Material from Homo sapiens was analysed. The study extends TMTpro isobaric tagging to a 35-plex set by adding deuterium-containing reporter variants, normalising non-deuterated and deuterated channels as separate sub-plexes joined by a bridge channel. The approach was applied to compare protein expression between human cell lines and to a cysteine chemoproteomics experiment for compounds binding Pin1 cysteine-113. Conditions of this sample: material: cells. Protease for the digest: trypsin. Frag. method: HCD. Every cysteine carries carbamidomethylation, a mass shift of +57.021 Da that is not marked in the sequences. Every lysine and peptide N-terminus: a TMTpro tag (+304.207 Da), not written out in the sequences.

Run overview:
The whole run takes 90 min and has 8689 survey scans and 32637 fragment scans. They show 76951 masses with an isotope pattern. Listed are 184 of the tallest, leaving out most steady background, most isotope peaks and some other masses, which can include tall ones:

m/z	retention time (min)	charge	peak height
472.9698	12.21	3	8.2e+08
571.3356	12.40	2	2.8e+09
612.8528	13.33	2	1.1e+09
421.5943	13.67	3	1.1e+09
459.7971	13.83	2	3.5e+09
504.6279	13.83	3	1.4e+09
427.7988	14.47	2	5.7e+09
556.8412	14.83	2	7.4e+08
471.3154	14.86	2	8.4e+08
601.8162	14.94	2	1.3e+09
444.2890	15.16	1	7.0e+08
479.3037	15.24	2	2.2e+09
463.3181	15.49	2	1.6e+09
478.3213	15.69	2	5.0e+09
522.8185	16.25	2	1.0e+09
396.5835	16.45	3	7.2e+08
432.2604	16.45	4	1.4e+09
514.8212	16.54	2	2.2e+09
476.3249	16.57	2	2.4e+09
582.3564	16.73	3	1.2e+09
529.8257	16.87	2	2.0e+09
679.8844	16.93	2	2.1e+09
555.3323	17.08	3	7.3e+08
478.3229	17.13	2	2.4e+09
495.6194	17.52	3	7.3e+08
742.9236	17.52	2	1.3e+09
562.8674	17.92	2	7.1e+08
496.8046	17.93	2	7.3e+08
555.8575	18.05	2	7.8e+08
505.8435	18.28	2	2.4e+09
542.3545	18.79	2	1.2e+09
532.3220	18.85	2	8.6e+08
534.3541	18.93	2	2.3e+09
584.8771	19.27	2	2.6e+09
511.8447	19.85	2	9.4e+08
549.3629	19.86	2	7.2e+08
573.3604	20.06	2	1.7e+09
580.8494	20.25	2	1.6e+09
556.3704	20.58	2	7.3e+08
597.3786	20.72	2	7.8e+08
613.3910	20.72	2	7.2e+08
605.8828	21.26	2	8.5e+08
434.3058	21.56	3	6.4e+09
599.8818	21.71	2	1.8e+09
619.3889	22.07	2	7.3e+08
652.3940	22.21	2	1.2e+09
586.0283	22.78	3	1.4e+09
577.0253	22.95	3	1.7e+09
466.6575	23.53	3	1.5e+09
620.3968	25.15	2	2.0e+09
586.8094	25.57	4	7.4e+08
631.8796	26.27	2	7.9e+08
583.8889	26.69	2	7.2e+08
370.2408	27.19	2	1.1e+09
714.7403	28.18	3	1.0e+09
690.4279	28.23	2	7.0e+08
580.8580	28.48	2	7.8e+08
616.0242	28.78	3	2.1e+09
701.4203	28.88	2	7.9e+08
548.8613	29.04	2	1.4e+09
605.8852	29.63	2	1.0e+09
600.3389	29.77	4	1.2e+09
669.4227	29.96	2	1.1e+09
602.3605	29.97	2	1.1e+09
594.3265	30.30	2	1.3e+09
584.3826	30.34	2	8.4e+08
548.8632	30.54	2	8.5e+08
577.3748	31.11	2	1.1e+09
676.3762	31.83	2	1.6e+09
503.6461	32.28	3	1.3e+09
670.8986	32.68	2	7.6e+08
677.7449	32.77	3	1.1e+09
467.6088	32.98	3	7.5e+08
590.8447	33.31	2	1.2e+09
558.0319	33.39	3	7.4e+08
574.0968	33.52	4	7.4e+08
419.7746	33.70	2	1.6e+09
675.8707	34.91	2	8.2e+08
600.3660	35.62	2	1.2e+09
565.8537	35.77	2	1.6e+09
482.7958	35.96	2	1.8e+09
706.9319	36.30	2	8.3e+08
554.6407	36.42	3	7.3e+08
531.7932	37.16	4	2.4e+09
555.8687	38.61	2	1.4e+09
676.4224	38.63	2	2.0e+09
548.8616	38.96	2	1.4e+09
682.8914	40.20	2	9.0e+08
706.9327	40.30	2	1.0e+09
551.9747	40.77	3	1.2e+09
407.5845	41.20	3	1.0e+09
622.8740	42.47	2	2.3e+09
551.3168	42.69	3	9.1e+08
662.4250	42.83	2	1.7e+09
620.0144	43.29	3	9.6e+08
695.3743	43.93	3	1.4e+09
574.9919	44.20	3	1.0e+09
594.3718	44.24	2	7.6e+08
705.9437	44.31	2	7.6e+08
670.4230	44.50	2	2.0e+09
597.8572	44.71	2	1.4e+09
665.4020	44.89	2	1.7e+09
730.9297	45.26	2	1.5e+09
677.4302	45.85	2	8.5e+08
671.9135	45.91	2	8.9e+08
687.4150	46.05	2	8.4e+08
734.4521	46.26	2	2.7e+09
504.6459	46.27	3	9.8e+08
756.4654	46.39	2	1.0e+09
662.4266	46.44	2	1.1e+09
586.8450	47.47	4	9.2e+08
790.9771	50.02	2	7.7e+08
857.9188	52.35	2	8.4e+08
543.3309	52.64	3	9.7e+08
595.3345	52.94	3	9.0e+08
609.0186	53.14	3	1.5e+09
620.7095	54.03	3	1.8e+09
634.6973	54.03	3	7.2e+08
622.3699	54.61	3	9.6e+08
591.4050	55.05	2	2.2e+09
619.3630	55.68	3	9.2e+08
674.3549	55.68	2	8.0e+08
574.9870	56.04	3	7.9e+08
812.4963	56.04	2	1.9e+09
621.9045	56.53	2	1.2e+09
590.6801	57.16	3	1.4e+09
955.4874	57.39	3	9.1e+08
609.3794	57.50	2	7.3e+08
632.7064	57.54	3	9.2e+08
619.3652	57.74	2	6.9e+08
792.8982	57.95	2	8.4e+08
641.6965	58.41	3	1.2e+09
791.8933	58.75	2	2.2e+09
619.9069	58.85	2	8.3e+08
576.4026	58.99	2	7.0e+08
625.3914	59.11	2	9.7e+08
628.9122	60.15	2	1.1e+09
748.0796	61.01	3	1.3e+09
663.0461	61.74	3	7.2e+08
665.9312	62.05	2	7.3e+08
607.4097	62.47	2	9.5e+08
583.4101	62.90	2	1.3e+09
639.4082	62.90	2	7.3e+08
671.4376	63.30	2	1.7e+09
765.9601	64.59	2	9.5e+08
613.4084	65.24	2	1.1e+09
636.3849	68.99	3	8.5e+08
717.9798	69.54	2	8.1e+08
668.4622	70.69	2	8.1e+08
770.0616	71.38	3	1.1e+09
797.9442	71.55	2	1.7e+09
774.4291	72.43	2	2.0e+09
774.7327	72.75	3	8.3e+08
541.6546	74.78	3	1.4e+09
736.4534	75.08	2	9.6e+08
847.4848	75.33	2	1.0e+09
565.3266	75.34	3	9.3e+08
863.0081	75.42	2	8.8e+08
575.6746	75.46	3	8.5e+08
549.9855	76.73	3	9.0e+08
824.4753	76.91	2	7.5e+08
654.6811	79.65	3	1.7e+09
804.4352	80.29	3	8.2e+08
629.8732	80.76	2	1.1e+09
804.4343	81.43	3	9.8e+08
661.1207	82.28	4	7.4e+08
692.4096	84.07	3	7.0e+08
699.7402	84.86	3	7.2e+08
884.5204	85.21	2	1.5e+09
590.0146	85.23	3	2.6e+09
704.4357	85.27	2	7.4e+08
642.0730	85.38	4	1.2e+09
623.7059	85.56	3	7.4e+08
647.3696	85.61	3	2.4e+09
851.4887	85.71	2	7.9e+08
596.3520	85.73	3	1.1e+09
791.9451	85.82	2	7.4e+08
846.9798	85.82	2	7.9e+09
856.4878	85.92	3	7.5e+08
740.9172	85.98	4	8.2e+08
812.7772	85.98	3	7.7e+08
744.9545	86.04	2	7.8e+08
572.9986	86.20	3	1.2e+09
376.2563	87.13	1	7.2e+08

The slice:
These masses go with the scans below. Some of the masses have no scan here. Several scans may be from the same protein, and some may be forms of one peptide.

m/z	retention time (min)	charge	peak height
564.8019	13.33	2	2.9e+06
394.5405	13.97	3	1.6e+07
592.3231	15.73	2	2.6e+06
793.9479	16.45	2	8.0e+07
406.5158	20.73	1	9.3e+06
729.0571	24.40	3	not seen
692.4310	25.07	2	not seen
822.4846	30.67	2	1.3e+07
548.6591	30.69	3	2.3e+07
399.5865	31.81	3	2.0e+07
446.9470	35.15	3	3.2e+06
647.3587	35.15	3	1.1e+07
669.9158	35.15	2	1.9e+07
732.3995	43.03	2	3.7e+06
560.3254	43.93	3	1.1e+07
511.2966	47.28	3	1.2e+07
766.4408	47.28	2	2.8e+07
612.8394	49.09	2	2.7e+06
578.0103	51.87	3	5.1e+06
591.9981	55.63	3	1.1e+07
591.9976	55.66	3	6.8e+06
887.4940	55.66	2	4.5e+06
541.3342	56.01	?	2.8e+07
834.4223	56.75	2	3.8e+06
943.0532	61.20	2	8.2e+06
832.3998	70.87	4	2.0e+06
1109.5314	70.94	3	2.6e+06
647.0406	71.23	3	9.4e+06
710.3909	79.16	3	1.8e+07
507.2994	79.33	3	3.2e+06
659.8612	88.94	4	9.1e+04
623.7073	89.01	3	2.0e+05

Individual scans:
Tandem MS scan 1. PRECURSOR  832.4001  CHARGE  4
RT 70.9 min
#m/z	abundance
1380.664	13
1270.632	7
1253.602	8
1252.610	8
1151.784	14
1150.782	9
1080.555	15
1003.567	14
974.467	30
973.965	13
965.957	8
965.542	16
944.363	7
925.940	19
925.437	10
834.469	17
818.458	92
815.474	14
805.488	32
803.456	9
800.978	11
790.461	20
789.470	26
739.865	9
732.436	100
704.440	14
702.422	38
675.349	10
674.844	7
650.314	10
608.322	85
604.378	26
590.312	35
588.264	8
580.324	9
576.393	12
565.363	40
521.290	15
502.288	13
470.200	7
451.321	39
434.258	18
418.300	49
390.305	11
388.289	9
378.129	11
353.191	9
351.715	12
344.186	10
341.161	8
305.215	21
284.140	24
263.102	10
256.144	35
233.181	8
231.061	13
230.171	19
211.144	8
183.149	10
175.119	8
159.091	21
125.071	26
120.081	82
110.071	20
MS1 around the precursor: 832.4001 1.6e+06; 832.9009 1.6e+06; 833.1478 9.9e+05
Fragment assignments: 451.321 = y1 +K, 565.363 = y2 +N, 702.422 = y3 +H, 351.715 = y3(2+), 1003.567 = y6 +GIM, 502.288 = y6(2+), 674.844 = y9(2+) +TED, 925.437 = y13(2+), 973.965 = y14(2+) +P, 434.258 = b1 +E, 521.290 = b2 +S, 608.322 = b3 +S, 818.458 = b5 +PL, 1080.555 = b7 +FD, 1252.610 = b9 +DG, 1380.664 = b10 +Q, 590.312 = b3-H2O, 580.324 = a3, 790.461 = a5, 183.149 = internal PL-CO, 211.144 = internal PL, 231.061 = internal DD, 256.144 = internal PW-CO, 263.102 = internal FD, 284.140 = internal PW, 341.161 = internal PWG, 378.129 = internal FDD, 470.200 = internal PWGE, 588.264 = internal PLFDD, 110.071 = immonium H, 120.081 = immonium F, 159.091 = immonium W, 305.215 = whole tag, 675.349 = y9(2+) isotope, 925.940 = y13(2+) isotope, 974.467 = y14(2+) isotope
Peptide: ESSPLFDDGQPWGEETEDGIMHNK
Conf.: 99%
Next best: none in contention
From: Kinetochore protein NDC80 homolog (NDC80, O14777)

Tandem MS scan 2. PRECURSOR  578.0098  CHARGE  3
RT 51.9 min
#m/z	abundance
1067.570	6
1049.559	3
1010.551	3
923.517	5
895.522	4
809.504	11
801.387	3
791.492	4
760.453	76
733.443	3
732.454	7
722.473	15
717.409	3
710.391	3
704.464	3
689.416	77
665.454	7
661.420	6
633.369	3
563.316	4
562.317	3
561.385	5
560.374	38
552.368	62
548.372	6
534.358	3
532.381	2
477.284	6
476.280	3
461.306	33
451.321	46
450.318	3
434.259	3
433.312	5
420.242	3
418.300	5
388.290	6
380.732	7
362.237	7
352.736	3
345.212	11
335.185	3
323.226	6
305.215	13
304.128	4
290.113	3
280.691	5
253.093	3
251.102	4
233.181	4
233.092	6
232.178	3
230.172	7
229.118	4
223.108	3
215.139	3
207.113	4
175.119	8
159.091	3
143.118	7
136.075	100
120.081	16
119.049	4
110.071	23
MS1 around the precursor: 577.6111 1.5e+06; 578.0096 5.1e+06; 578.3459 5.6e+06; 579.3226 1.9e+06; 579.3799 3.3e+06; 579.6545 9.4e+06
Fragment assignments: 451.321 = y1 +K, 552.368 = y2 +T, 665.454 = y3 +L, 722.473 = y4 +G, 809.504 = y5 +S, 362.237 = b1 +G, 461.306 = b2 +V, 560.374 = b3 +V, 689.416 = b4 +E, 760.453 = b5 +A, 923.517 = b6 +Y, 1010.551 = b7 +S, 1067.570 = b8 +G, 534.358 = y2-H2O, 704.464 = y4-H2O, 352.736 = y4-H2O(2+), 791.492 = y5-H2O, 1049.559 = b8-H2O, 433.312 = a2, 532.381 = a3, 661.420 = a4, 732.454 = a5, 895.522 = a6, 215.139 = internal LT, 223.108 = internal YS-CO, 229.118 = internal VE, 233.092 = internal YS-H2O, 251.102 = internal YS, 136.075 = immonium Y, 305.215 = whole tag
Peptide: GVVEAYSGLTK
Conf.: 99%
Next best: none in contention
From: ATP-dependent RNA helicase A (DHX9, Q08211)

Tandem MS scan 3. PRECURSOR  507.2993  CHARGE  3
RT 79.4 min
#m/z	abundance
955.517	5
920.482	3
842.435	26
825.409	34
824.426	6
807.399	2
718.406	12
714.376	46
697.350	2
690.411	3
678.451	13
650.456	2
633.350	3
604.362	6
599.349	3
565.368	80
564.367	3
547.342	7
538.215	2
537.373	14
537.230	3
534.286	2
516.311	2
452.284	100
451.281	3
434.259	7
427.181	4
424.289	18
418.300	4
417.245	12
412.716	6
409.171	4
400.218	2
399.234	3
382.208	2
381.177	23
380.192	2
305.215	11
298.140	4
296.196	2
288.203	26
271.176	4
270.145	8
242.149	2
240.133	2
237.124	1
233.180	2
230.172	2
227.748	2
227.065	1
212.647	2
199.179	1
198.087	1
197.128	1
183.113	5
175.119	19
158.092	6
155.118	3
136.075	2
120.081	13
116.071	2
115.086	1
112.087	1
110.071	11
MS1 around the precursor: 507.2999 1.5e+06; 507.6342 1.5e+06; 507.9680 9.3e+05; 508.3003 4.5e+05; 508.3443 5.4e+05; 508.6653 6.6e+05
Fragment assignments: 175.119 = y1 +R, 288.203 = y2 +L, 417.245 = y3 +E, 516.311 = y4 +V, 599.349 = y5 +T[Dehydrated], 714.376 = y6 +D, 842.435 = y7 +Q, 955.517 = y8 +L, 452.284 = b1 +F, 565.368 = b2 +L, 678.451 = b3 +L, 158.092 = y1-NH3, 271.176 = y2-NH3, 399.234 = y3-H2O, 400.218 = y3-NH3, 697.350 = y6-NH3, 824.426 = y7-H2O, 825.409 = y7-NH3, 412.716 = y7-H2O(2+), 424.289 = a1, 537.373 = a2, 650.456 = a3, 155.118 = internal T[Dehydrated]V-CO, 183.113 = internal T[Dehydrated]V, 242.149 = internal LQ, 298.140 = internal DT[Dehydrated]V, 427.181 = internal DT[Dehydrated]VE, 112.087 = immonium R-NH3, 120.081 = immonium F, 305.215 = whole tag
Peptide: FLLQDT[Dehydrated]VELR
Conf.: 80%
Next best: FLLQD[Dehydrated]TVELR - 10%
These differ only in where the modification sits.
From: Eukaryotic translation initiation factor 4 gamma 2 (EIF4G2, P78344)

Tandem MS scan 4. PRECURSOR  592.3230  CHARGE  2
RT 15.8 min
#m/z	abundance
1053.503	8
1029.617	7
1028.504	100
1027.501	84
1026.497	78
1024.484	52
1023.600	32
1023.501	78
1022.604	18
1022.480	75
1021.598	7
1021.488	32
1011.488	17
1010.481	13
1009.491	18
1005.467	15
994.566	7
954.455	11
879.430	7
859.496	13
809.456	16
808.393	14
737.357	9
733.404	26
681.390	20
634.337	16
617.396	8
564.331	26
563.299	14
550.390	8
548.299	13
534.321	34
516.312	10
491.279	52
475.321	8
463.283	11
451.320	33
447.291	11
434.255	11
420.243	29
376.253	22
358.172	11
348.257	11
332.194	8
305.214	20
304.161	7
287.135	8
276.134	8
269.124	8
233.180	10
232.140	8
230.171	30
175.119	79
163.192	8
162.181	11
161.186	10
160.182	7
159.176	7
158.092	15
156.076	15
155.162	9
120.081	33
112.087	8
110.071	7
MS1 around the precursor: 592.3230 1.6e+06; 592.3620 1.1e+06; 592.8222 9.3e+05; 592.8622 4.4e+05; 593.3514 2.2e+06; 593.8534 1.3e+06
Fragment assignments: 175.119 = y1 +R, 304.161 = y2 +E, 737.357 = y6, 808.393 = y7 +A, 376.253 = b1 +A, 447.291 = b2 +A, 534.321 = b3 +S, 681.390 = b4 +F, 809.456 = b5 +Q, 158.092 = y1-NH3, 287.135 = y2-NH3, 358.172 = y3-NH3, 516.312 = b3-H2O, 348.257 = a1, 112.087 = immonium R-NH3, 120.081 = immonium F, 305.214 = whole tag
Peptide: AASFQAER
Conf.: 99%
Next best: none in contention
From: Lysine-specific demethylase 4B (KDM4B, O94953)

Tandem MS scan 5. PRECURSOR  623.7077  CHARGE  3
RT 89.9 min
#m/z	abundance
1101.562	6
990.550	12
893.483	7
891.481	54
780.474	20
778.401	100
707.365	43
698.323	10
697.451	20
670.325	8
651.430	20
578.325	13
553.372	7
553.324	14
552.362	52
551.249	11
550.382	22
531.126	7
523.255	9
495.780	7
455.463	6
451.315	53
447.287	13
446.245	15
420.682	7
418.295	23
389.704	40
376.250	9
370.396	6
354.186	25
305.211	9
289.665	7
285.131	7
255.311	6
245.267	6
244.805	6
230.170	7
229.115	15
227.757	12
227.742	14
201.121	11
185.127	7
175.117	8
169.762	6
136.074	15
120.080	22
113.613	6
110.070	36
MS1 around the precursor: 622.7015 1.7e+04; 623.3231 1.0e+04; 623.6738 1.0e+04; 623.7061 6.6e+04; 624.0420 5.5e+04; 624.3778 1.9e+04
Fragment assignments: 451.315 = y1 +K, 552.362 = y2 +T, 651.430 = y3 +V, 780.474 = y4 +E, 376.250 = b1 +A, 447.287 = b2 +A, 578.325 = b3 +M, 707.365 = b4 +E, 778.401 = b5 +A, 891.481 = b6 +L, 990.550 = b7 +V, 185.127 = internal AL, 201.121 = internal VT, 229.115 = internal VE, 305.211 = whole tag
Peptide: AAMEALVVEVTK
Conf.: 99%
Next best: none in contention
From: ATP-dependent RNA helicase A (DHX9, Q08211)

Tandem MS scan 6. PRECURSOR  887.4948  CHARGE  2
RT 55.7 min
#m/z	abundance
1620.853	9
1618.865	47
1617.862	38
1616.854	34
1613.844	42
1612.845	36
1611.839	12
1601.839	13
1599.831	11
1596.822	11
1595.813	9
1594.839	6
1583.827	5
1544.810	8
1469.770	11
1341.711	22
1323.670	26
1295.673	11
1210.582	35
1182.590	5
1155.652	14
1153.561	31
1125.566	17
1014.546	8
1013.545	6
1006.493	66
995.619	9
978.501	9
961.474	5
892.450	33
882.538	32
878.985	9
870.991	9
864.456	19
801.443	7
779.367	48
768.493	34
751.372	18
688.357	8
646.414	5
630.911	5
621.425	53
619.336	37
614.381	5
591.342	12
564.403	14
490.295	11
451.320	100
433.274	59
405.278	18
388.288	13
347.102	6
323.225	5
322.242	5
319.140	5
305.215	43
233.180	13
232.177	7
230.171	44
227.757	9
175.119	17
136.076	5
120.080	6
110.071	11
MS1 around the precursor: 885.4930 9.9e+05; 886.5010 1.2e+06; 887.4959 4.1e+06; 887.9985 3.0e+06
Fragment assignments: 451.320 = y1 +K, 564.403 = y2 +I, 621.425 = y3 +G, 768.493 = y4 +F, 882.538 = y5 +N, 995.619 = y6 +L, 1155.652 = y7 +C, 1341.711 = y9 +GE, 433.274 = b1 +Q, 490.295 = b2 +G, 619.336 = b3 +E, 779.367 = b4 +C, 892.450 = b5 +L, 1006.493 = b6 +N, 1153.561 = b7 +F, 1210.582 = b8 +G, 1323.670 = b9 +I, 405.278 = a1, 591.342 = a3, 751.372 = a4, 864.456 = a5, 978.501 = a6, 1125.566 = a7, 1182.590 = a8, 1295.673 = a9, 878.985 = parent-NH3(2+), 319.140 = internal NFG, 347.102 = internal GEC, 120.080 = immonium F, 305.215 = whole tag
Peptide: QGECLNFGIK
Conf.: 99%
Next best: none in contention
From: Zinc finger CCCH domain-containing protein 11A (ZC3H11A, O75152)

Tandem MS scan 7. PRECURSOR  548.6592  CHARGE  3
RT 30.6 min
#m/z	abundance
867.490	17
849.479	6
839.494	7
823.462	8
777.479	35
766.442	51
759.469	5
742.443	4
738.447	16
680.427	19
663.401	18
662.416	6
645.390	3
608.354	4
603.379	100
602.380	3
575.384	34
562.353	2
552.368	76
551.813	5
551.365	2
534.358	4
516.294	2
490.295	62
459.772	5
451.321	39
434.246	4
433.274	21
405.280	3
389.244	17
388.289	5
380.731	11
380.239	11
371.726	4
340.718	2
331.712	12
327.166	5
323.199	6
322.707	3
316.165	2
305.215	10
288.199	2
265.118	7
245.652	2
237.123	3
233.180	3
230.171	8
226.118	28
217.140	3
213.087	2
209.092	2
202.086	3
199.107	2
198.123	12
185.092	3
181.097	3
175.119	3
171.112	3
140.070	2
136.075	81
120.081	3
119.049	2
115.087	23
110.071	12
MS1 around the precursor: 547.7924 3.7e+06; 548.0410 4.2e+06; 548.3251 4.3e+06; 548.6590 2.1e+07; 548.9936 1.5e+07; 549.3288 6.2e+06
Fragment assignments: 451.321 = y1 +K, 552.368 = y2 +T, 680.427 = y3 +Q, 340.718 = y3(2+), 777.479 = y4 +P, 389.244 = y4(2+), 433.274 = b1 +Q, 490.295 = b2 +G, 603.379 = b3 +L, 766.442 = b4 +Y, 867.490 = b5 +T, 534.358 = y2-H2O, 662.416 = y3-H2O, 663.401 = y3-NH3, 331.712 = y3-H2O(2+), 759.469 = y4-H2O, 380.239 = y4-H2O(2+), 380.731 = y4-NH3(2+), 849.479 = b5-H2O, 405.280 = a1, 575.384 = a3, 738.447 = a4, 839.494 = a5, 171.112 = internal GL, 181.097 = internal TP-H2O, 198.123 = internal PQ-CO, 199.107 = internal TP, 226.118 = internal PQ, 237.123 = internal YT-CO, 265.118 = internal YT, 327.166 = internal TPQ, 136.075 = immonium Y, 305.215 = whole tag
Peptide: QGLYTPQTK
Conf.: 99%
Next best: none in contention
From: Kinetochore protein NDC80 homolog (NDC80, O14777)

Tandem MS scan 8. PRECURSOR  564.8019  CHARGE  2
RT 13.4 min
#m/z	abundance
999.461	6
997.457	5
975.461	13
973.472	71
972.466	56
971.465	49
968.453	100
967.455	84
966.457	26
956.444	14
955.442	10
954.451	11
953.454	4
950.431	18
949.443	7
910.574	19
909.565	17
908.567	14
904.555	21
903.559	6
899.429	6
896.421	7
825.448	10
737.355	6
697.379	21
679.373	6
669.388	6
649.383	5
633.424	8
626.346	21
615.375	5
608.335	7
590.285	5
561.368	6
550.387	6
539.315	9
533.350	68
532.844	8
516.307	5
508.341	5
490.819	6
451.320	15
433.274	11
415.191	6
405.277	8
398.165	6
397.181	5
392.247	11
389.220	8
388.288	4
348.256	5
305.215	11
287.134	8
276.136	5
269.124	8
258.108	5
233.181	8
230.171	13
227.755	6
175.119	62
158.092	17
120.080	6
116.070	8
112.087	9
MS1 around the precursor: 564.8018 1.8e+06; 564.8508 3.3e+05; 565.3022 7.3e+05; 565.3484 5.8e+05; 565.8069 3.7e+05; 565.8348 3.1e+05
Fragment assignments: 175.119 = y1 +R, 590.285 = y5, 737.355 = y6 +F, 392.247 = b1 +S, 539.315 = b2 +F, 626.346 = b3 +S, 697.379 = b4 +A, 825.448 = b5 +Q, 158.092 = y1-NH3, 287.134 = y2-NH3, 415.191 = y3-NH3, 608.335 = b3-H2O, 679.373 = b4-H2O, 669.388 = a4, 112.087 = immonium R-NH3, 120.080 = immonium F, 305.215 = whole tag
Peptide: SFSAQER
Conf.: 99%
Next best: none in contention
From: StAR-related lipid transfer protein 3 (STARD3, Q14849)

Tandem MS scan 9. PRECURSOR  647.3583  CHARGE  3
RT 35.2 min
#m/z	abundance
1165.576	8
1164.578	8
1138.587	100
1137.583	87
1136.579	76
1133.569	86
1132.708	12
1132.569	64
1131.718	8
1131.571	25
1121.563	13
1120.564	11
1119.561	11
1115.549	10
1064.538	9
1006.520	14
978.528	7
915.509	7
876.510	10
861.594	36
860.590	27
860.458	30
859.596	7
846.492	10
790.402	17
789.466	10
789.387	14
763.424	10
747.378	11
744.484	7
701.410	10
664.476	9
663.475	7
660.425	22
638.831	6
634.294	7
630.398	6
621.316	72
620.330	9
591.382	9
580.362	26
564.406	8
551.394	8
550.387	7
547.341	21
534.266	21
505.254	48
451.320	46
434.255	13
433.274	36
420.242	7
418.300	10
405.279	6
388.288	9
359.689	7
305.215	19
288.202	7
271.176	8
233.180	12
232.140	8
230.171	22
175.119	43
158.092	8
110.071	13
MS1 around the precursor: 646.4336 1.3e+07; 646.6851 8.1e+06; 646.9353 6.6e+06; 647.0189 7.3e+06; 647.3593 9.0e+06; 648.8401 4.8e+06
Fragment assignments: no assignments
Peptide: unknown

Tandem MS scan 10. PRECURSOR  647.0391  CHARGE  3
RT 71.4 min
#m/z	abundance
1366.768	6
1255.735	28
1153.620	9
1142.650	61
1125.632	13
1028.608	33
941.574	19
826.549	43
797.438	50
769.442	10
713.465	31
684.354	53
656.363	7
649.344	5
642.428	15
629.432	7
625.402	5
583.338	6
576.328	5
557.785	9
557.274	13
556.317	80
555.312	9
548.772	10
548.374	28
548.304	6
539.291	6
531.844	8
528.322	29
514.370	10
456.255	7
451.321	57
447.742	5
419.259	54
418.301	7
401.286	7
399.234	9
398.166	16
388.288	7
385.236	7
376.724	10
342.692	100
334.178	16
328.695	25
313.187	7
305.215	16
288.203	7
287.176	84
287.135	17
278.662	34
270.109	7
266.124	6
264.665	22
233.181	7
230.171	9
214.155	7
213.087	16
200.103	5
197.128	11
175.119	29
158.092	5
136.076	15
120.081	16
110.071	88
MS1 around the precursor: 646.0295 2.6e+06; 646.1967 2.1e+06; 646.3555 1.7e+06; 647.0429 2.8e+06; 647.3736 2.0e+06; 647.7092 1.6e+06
Fragment assignments: 175.119 = y1 +R, 288.203 = y2 +L, 401.286 = y3 +L, 514.370 = y4 +L, 642.428 = y5 +Q, 713.465 = y6 +A, 826.549 = y7 +L, 941.574 = y8 +D, 1028.608 = y9 +S, 1142.650 = y10 +N, 1255.735 = y11 +I, 419.259 = b1 +N, 556.317 = b2 +H, 278.662 = b2(2+), 342.692 = b3(2+) +Q, 399.234 = b4(2+) +I, 456.255 = b5(2+) +N, 649.344 = b9(2+), 158.092 = y1-NH3, 625.402 = y5-NH3, 1125.632 = y10-NH3, 1366.768 = y12-NH3, 539.291 = b2-NH3, 334.178 = b3-NH3(2+), 447.742 = b5-NH3(2+), 548.772 = b7-NH3(2+), 528.322 = a2, 200.103 = internal AQ, 266.124 = internal HQ, 313.187 = internal LAQ, 110.071 = immonium H, 305.215 = whole tag
Peptide: NHQINSDLAQLLLR
Conf.: 99%
Next best: none in contention
From: Gamma-tubulin complex component 4 (TUBGCP4, Q9UGJ1)

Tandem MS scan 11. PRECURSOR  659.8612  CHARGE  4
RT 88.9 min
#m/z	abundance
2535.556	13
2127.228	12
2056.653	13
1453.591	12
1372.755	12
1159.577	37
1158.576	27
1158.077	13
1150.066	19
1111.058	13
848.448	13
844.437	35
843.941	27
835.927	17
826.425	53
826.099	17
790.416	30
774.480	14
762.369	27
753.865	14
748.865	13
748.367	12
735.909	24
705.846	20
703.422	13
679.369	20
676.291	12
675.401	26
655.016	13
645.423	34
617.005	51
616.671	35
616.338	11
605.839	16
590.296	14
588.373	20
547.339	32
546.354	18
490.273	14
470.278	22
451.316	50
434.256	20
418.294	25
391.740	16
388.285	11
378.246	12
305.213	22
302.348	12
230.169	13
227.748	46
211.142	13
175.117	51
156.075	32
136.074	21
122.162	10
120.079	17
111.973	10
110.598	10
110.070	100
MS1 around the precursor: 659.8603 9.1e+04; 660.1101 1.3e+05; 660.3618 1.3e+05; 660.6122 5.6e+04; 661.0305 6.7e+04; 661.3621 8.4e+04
Fragment assignments: no assignments
Peptide: no peptide assigned

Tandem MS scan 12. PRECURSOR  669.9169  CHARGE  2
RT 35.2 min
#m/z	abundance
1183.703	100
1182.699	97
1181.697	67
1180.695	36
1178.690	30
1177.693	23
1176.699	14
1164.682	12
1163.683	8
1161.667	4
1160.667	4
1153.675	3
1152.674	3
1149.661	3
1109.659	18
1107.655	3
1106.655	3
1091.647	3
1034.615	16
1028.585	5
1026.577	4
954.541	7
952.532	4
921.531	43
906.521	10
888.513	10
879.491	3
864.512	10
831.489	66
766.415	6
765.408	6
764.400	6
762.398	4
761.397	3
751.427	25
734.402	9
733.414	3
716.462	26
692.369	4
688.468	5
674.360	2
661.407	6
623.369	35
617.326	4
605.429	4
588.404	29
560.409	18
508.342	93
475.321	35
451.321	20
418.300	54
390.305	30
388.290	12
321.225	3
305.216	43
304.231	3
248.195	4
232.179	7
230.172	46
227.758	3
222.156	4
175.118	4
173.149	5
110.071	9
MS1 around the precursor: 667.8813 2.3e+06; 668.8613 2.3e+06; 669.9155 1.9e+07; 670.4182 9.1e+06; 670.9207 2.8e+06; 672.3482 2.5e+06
Fragment assignments: 451.321 = y1 +K, 508.342 = y2 +G, 623.369 = y3 +D, 751.427 = y4 +Q, 864.512 = y5 +L, 921.531 = y6 +G, 418.300 = b1 +L, 475.321 = b2 +G, 588.404 = b3 +L, 716.462 = b4 +Q, 831.489 = b5 +D, 888.513 = b6 +G, 733.414 = y4-H2O, 734.402 = y4-NH3, 390.305 = a1, 560.409 = a3, 688.468 = a4, 661.407 = parent-NH3(2+), 305.216 = whole tag
Peptide: LGLQDGK
Conf.: 99%
Next best: none in contention
From: Spectrin beta chain, non-erythrocytic 2 (SPTBN2, O15020)

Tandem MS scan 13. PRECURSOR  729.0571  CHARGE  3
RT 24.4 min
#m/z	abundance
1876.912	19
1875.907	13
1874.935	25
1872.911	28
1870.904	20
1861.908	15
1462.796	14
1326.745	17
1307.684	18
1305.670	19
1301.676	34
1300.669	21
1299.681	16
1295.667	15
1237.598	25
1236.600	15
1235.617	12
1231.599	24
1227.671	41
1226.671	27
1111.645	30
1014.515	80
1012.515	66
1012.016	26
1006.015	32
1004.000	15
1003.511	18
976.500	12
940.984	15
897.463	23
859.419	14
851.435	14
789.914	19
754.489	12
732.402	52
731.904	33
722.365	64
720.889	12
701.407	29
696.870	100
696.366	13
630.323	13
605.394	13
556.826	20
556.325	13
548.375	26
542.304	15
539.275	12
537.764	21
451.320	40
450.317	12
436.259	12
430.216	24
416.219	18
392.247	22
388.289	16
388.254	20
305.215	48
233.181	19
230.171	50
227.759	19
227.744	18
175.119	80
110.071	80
Fragment assignments: 175.119 = y1 +R, 754.489 = y3 +FK, 1111.645 = y6 +EEV, 556.325 = y6(2+), 1226.671 = y7 +D, 1462.796 = y9 +HV, 731.904 = y9(2+), 392.247 = b1 +S, 722.365 = b4 +SQD, 859.419 = b5 +H, 430.216 = b5(2+), 110.071 = immonium H, 305.215 = whole tag, 556.826 = y6(2+) isotope, 732.402 = y9(2+) isotope, 1227.671 = y7 isotope
Peptide: SSQDHVDEEVFKR picked at isotope +1
Conf.: 99%
Next best: none in contention
From: Serine/threonine-protein kinase RIO1 (RIOK1, Q9BRS2)

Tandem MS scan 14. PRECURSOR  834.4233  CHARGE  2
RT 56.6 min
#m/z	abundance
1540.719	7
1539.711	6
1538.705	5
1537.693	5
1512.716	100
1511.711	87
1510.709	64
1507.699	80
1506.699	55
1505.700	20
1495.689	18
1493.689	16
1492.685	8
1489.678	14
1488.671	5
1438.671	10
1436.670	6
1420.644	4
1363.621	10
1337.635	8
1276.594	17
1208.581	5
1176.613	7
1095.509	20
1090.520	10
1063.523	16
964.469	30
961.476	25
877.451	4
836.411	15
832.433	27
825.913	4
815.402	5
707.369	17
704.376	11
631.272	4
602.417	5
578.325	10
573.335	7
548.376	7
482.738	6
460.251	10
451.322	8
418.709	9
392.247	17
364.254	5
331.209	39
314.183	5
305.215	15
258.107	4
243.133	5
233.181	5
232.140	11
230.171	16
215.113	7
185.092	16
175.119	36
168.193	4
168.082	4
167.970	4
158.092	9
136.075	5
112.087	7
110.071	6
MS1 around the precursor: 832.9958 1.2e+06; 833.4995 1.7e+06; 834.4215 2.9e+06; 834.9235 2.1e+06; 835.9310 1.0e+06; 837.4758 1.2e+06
Fragment assignments: 175.119 = y1 +R, 232.140 = y2 +G, 331.209 = y3 +V, 460.251 = y4 +E, 573.335 = y5 +I, 704.376 = y6 +M, 832.433 = y7 +Q, 961.476 = y8 +E, 1090.520 = y9 +E, 1276.594 = y10 +W, 392.247 = b1 +S, 578.325 = b2 +W, 707.369 = b3 +E, 836.411 = b4 +E, 964.469 = b5 +Q, 1095.509 = b6 +M, 1337.635 = b8 +IE, 158.092 = y1-NH3, 215.113 = y2-NH3, 314.183 = y3-NH3, 815.402 = y7-NH3, 364.254 = a1, 825.913 = parent-NH3(2+), 112.087 = immonium R-NH3, 305.215 = whole tag
Peptide: SWEEQMIEVGR
Conf.: 99%
Next best: none in contention
From: Transcription factor A, mitochondrial (TFAM, Q00059)

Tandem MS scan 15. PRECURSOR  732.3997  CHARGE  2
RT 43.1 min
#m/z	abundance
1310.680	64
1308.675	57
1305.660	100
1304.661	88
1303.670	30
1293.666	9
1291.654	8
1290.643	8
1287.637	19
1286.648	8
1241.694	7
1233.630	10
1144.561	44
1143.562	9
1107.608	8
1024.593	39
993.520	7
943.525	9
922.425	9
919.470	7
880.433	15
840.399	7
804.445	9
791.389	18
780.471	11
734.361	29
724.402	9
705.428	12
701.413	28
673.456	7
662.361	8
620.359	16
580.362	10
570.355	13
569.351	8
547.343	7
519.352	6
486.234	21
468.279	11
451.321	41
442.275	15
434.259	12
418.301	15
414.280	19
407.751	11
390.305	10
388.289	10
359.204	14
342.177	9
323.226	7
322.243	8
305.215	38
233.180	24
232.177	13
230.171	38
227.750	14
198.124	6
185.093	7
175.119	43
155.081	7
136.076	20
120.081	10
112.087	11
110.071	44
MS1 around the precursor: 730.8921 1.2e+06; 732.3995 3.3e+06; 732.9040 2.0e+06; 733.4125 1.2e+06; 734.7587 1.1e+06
Fragment assignments: no assignments
Peptide: none found

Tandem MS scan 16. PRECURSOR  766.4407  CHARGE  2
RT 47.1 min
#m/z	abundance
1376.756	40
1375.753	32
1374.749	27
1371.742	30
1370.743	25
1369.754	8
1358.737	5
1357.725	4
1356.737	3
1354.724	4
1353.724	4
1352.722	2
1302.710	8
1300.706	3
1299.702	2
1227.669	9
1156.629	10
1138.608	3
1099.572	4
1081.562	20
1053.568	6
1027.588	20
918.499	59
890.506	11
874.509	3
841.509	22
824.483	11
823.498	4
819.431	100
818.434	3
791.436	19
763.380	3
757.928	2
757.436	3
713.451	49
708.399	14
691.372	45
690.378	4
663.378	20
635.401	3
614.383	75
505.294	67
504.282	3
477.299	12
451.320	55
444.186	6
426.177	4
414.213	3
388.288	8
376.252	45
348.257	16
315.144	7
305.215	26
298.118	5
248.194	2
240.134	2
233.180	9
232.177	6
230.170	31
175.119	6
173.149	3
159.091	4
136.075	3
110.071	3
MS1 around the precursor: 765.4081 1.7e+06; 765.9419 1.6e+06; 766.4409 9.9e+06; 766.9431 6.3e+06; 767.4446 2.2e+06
Fragment assignments: 451.320 = y1 +K, 614.383 = y2 +Y, 713.451 = y3 +V, 841.509 = y4 +Q, 1027.588 = y5 +W, 1156.629 = y6 +E, 376.252 = b1 +A, 505.294 = b2 +E, 691.372 = b3 +W, 819.431 = b4 +Q, 918.499 = b5 +V, 1081.562 = b6 +Y, 823.498 = y4-H2O, 824.483 = y4-NH3, 348.257 = a1, 477.299 = a2, 663.378 = a3, 791.436 = a4, 890.506 = a5, 1053.568 = a6, 757.436 = parent-H2O(2+), 757.928 = parent-NH3(2+), 315.144 = internal WQ, 414.213 = internal WQV, 426.177 = internal EWQ-H2O, 444.186 = internal EWQ, 136.075 = immonium Y, 159.091 = immonium W, 305.215 = whole tag
Peptide: AEWQVYK
Conf.: 99%
Next best: none in contention
From: Transcription factor A, mitochondrial (TFAM, Q00059)

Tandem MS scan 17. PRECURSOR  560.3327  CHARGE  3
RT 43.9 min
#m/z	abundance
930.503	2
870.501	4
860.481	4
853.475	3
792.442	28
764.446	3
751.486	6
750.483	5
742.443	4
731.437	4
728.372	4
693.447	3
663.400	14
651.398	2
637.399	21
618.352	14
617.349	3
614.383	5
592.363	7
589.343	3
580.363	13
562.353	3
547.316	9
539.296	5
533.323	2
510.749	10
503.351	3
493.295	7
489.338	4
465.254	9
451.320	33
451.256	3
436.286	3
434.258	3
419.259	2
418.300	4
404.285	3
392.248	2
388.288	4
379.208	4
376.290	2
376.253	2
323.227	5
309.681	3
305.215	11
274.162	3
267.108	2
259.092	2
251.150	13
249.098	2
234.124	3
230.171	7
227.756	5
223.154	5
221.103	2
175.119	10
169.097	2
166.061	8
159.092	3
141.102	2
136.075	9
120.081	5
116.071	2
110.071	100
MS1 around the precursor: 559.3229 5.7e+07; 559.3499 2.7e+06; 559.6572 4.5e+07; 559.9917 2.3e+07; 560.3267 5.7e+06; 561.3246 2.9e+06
Fragment assignments: 451.320 = y1 +K, 637.399 = y2 +W, 750.483 = y3 +L, 392.248 = b1 +S, 493.295 = b2 +T, 592.363 = b3 +V, 663.400 = b4 +A, 792.442 = b5 +E, 465.254 = b6(2+) +H, 764.446 = a5, 223.154 = internal HL-CO, 249.098 = internal EH-H2O, 251.150 = internal HL, 267.108 = internal EH, 110.071 = immonium H, 159.092 = immonium W, 305.215 = whole tag
Peptide: STVAEHLWK
Conf.: 99%
Next best: none in contention
From: Gamma-tubulin complex component 4 (TUBGCP4, Q9UGJ1)

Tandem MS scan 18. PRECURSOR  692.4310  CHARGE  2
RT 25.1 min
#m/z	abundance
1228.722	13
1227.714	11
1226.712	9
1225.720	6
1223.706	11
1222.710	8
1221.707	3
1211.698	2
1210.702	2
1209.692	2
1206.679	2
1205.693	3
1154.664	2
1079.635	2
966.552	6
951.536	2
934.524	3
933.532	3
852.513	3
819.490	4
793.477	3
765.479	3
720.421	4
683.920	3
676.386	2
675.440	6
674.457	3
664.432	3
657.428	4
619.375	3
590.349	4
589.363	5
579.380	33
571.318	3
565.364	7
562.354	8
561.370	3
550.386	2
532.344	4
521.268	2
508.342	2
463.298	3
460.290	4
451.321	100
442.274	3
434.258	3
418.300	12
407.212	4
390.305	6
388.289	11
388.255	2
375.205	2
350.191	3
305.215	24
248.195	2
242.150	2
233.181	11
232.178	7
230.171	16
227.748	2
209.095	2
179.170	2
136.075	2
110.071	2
Fragment assignments: 451.321 = y1 +K, 565.364 = y2 +N, 664.432 = y3 +V, 765.479 = y4 +T, 852.513 = y5 +S, 966.552 = y6 +N, 418.300 = b1 +I, 532.344 = b2 +N, 619.375 = b3 +S, 720.421 = b4 +T, 819.490 = b5 +V, 933.532 = b6 +N, 390.305 = a1, 683.920 = parent-NH3(2+), 305.215 = whole tag
Peptide: INSTVNK
Conf.: 90%
Next best: none in contention
From: UPF0547 protein C16orf87 (C16orf87, Q6PH81)

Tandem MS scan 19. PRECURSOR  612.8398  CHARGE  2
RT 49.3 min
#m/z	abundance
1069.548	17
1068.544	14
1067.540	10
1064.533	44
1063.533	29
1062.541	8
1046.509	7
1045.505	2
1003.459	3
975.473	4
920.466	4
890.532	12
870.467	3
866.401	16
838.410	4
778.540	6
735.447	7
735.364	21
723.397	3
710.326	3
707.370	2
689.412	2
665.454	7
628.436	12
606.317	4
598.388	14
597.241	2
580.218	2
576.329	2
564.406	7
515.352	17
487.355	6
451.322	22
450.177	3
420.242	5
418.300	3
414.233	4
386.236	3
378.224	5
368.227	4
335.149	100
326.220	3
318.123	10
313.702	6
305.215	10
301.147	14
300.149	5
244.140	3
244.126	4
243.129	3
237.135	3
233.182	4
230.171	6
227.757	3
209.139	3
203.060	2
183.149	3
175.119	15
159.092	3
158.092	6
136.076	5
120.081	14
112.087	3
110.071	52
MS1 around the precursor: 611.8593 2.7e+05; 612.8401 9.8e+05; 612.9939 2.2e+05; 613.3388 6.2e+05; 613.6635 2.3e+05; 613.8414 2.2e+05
Fragment assignments: 175.119 = y1 +R, 335.149 = y2 +C, 450.177 = y3 +D, 597.241 = y4 +F, 710.326 = y5 +I, 515.352 = b2 +PI, 628.436 = b3 +I, 890.532 = b5 +FD, 158.092 = y1-NH3, 318.123 = y2-NH3, 580.218 = y4-NH3, 487.355 = a2, 112.087 = immonium R-NH3, 120.081 = immonium F, 305.215 = whole tag
Peptide: PIIFDCR
Conf.: 98%
Next best: none in contention
From: Prohibitin 1 (PHB1, P35232)

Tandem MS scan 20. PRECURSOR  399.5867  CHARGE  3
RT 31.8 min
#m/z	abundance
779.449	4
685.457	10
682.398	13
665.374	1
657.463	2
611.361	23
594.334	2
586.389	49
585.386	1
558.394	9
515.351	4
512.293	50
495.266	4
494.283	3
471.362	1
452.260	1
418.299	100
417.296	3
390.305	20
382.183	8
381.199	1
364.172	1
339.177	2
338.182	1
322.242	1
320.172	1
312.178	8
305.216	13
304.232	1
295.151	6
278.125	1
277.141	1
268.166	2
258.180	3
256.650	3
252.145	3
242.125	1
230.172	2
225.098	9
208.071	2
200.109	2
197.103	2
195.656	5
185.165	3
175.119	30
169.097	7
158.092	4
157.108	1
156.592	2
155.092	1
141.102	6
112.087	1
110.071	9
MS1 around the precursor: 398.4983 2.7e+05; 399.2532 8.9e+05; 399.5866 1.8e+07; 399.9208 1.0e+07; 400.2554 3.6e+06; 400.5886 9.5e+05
Fragment assignments: 175.119 = y1 +R, 312.178 = y2 +H, 156.592 = y2(2+), 200.109 = y3(2+) +S, 512.293 = y4 +I, 256.650 = y4(2+), 611.361 = y5 +V, 682.398 = y6 +A, 779.449 = y7 +P, 418.299 = b1 +I, 515.351 = b2 +P, 586.389 = b3 +A, 685.457 = b4 +V, 157.108 = y1-H2O, 158.092 = y1-NH3, 295.151 = y2-NH3, 381.199 = y3-H2O, 382.183 = y3-NH3, 494.283 = y4-H2O, 495.266 = y4-NH3, 594.334 = y5-NH3, 665.374 = y6-NH3, 390.305 = a1, 558.394 = a3, 657.463 = a4, 141.102 = internal PA-CO, 169.097 = internal PA, 197.103 = internal SH-CO, 225.098 = internal SH, 268.166 = internal PAV, 320.172 = internal ISH-H2O, 338.182 = internal ISH, 110.071 = immonium H, 112.087 = immonium R-NH3, 305.216 = whole tag
Peptide: IPAVISHR
Conf.: 99%
Next best: none in contention
From: Synaptosomal-associated protein 47 (SNAP47, Q5SQN1)

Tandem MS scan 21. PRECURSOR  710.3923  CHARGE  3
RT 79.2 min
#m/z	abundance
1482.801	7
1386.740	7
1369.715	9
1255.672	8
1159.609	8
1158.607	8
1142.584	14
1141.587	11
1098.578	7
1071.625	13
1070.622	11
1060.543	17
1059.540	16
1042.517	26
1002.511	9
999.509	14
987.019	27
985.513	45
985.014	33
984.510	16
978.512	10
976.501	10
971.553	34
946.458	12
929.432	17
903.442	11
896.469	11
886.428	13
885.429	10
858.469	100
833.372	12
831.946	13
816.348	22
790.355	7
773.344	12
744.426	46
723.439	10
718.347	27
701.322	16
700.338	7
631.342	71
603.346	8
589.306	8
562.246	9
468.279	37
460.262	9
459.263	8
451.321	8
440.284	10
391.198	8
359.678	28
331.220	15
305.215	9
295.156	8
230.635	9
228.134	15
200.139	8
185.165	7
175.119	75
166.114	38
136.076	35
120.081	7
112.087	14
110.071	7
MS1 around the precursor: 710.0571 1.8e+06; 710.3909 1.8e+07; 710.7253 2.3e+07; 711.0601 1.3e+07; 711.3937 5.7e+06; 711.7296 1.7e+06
Fragment assignments: 175.119 = y1 +R, 331.220 = y2 +R, 166.114 = y2(2+), 460.262 = y3 +E, 230.635 = y3(2+), 589.306 = y4 +E, 295.156 = y4(2+), 718.347 = y5 +E, 359.678 = y5(2+), 833.372 = y6 +D, 946.458 = y7 +I, 1059.540 = y8 +L, 1158.607 = y9 +V, 468.279 = b1 +Y, 631.342 = b2 +Y, 744.426 = b3 +L, 858.469 = b4 +N, 971.553 = b5 +L, 1070.622 = b6 +V, 700.338 = y5-H2O, 701.322 = y5-NH3, 816.348 = y6-NH3, 929.432 = y7-NH3, 1042.517 = y8-NH3, 1141.587 = y9-NH3, 440.284 = a1, 603.346 = a2, 200.139 = internal LN-CO, 228.134 = internal LN, 391.198 = internal YLN, 112.087 = immonium R-NH3, 136.076 = immonium Y, 305.215 = whole tag, 1060.543 = y8 isotope, 1071.625 = b6 isotope, 1142.584 = y9-NH3 isotope, 1159.609 = y9 isotope
Peptide: YYLNLVLIDEEERR
Conf.: 99%
Next best: none in contention
From: Vacuolar protein sorting-associated protein 26B (VPS26B, Q4G0F5)

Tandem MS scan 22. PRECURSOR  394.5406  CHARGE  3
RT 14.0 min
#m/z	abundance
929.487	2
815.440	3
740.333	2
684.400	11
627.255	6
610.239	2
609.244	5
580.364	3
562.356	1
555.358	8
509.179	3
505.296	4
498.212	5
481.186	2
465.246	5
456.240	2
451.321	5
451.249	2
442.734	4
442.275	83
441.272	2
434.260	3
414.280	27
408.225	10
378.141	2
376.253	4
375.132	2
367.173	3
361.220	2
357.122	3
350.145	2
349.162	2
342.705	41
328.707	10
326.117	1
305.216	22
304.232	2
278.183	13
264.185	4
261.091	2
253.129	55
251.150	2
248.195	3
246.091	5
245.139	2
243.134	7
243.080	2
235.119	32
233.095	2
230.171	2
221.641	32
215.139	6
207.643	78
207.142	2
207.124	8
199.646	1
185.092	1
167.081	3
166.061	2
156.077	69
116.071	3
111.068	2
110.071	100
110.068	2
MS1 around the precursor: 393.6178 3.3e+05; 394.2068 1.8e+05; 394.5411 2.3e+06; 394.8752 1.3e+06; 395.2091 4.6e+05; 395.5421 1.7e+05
Fragment assignments: 156.077 = y1 +H, 253.129 = y2 +P, 367.173 = y3 +N, 498.212 = y4 +M, 627.255 = y5 +E, 740.333 = y6 +L, 442.275 = b1 +H, 221.641 = b1(2+), 555.358 = b2 +L, 278.183 = b2(2+), 684.400 = b3 +E, 342.705 = b3(2+), 815.440 = b4 +M, 408.225 = b4(2+), 929.487 = b5 +N, 465.246 = b5(2+), 235.119 = y2-H2O, 349.162 = y3-H2O, 350.145 = y3-NH3, 481.186 = y4-NH3, 609.244 = y5-H2O, 456.240 = b5-H2O(2+), 414.280 = a1, 215.139 = internal LE-CO, 233.095 = internal EM-CO, 243.080 = internal EM-H2O, 243.134 = internal LE, 246.091 = internal MN, 261.091 = internal EM, 357.122 = internal EMN-H2O, 375.132 = internal EMN, 110.071 = immonium H, 305.216 = whole tag
Peptide: HLEMNPH
Conf.: 99%
Next best: none in contention
From: ATP-dependent RNA helicase A (DHX9, Q08211)

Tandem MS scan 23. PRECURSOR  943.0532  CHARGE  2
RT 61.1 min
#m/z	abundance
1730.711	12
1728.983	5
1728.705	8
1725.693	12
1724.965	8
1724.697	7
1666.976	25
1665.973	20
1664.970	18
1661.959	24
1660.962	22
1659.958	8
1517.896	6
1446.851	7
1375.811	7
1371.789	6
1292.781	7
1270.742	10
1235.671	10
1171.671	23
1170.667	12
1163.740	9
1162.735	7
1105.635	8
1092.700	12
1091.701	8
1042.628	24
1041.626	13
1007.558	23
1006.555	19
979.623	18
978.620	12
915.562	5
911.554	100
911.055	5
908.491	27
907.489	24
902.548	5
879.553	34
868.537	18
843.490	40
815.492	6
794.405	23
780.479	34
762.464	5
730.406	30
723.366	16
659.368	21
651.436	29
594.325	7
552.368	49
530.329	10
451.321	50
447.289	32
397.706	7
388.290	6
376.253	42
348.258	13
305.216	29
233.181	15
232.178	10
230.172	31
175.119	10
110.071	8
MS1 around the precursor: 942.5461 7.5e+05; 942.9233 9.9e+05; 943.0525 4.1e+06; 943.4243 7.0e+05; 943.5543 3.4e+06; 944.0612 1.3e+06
Compared with scan 5, the neutral mass is about 15.99 Da heavier. Shared peaks include scan 5's b1, b2, y1, y2, y3 and y4. Moved by the same mass: scan 5's b3 to 594.325, b4 to 723.366, b5 to 794.405, b6 to 907.489, b7 to 1006.555.
Fragment assignments: 451.321 = y1 +K, 552.368 = y2 +T, 651.436 = y3 +V, 780.479 = y4 +E, 879.553 = y5 +V, 978.620 = y6 +V, 1091.701 = y7 +L, 1162.735 = y8 +A, 376.253 = b1 +A, 447.289 = b2 +A, 594.325 = b3 +M[Oxidation], 723.366 = b4 +E, 794.405 = b5 +A, 907.489 = b6 +L, 1006.555 = b7 +V, 1105.635 = b8 +V, 762.464 = y4-H2O, 530.329 = b3-CH4SO, 659.368 = b4-CH4SO, 730.406 = b5-CH4SO, 843.490 = b6-CH4SO, 1041.626 = b8-CH4SO, 1170.667 = b9-CH4SO, 348.258 = a1, 911.055 = parent-CH4SO(2+), 305.216 = whole tag, 908.491 = b6 isotope, 1007.558 = b7 isotope, 1163.740 = y8 isotope
Peptide: AAM[Oxidation]EALVVEVTK
Conf.: 99%
Next best: none in contention
From: ATP-dependent RNA helicase A (DHX9, Q08211)

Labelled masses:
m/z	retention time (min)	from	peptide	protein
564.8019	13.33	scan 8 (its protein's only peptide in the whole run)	SFSAQER	STARD3 (rests on one peptide)
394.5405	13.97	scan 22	HLEMNPH	DHX9
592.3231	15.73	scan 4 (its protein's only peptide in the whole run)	AASFQAER	KDM4B (rests on one peptide)
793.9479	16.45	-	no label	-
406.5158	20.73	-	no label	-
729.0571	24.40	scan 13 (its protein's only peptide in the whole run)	SSQDHVDEEVFKR picked at isotope +1	RIOK1 (rests on one peptide)
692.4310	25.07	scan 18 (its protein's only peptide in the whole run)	INSTVNK	C16orf87 (rests on one peptide)
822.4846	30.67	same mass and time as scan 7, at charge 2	QGLYTPQTK	NDC80
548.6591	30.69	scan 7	QGLYTPQTK	NDC80
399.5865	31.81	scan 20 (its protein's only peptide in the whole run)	IPAVISHR	SNAP47 (rests on one peptide)
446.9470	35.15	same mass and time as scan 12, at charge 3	LGLQDGK	SPTBN2
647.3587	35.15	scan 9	no label	-
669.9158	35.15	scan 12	LGLQDGK	SPTBN2
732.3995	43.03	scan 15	no label	-
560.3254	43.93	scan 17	STVAEHLWK	TUBGCP4
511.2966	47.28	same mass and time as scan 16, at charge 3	AEWQVYK	TFAM
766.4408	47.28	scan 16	AEWQVYK	TFAM
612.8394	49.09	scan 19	PIIFDCR	PHB1
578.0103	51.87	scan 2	GVVEAYSGLTK	DHX9
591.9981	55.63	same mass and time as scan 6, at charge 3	QGECLNFGIK	ZC3H11A
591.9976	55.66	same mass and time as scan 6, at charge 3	QGECLNFGIK	ZC3H11A
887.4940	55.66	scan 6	QGECLNFGIK	ZC3H11A
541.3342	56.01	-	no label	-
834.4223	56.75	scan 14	SWEEQMIEVGR	TFAM
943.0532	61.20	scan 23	AAM[Oxidation]EALVVEVTK	DHX9
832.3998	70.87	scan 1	ESSPLFDDGQPWGEETEDGIMHNK	NDC80
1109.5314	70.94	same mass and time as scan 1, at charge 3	ESSPLFDDGQPWGEETEDGIMHNK	NDC80
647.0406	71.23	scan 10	NHQINSDLAQLLLR	TUBGCP4
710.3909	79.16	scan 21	YYLNLVLIDEEERR	VPS26B
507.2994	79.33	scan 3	FLLQDT[Dehydrated]VELR (site uncertain)	EIF4G2
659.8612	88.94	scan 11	no label	-
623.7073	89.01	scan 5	AAMEALVVEVTK	DHX9

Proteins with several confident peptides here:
- Scans 1 and 7: 2 peptides of Kinetochore protein NDC80 homolog (NDC80, O14777). These scans cover residues 27-35 and 200-223 of its 642 residues.
- Scans 2, 5, 22 and 23: 3 peptides of ATP-dependent RNA helicase A (DHX9, Q08211). These scans cover residues 254-264, 669-675 and 1105-1116 of its 1270 residues.
- Scans 10 and 17: 2 peptides of Gamma-tubulin complex component 4 (TUBGCP4, Q9UGJ1). These scans cover residues 334-342 and 635-648 of its 667 residues.
- Scans 14 and 16: 2 peptides of Transcription factor A, mitochondrial (TFAM, Q00059). These scans cover residues 105-111 and 217-227 of its 246 residues.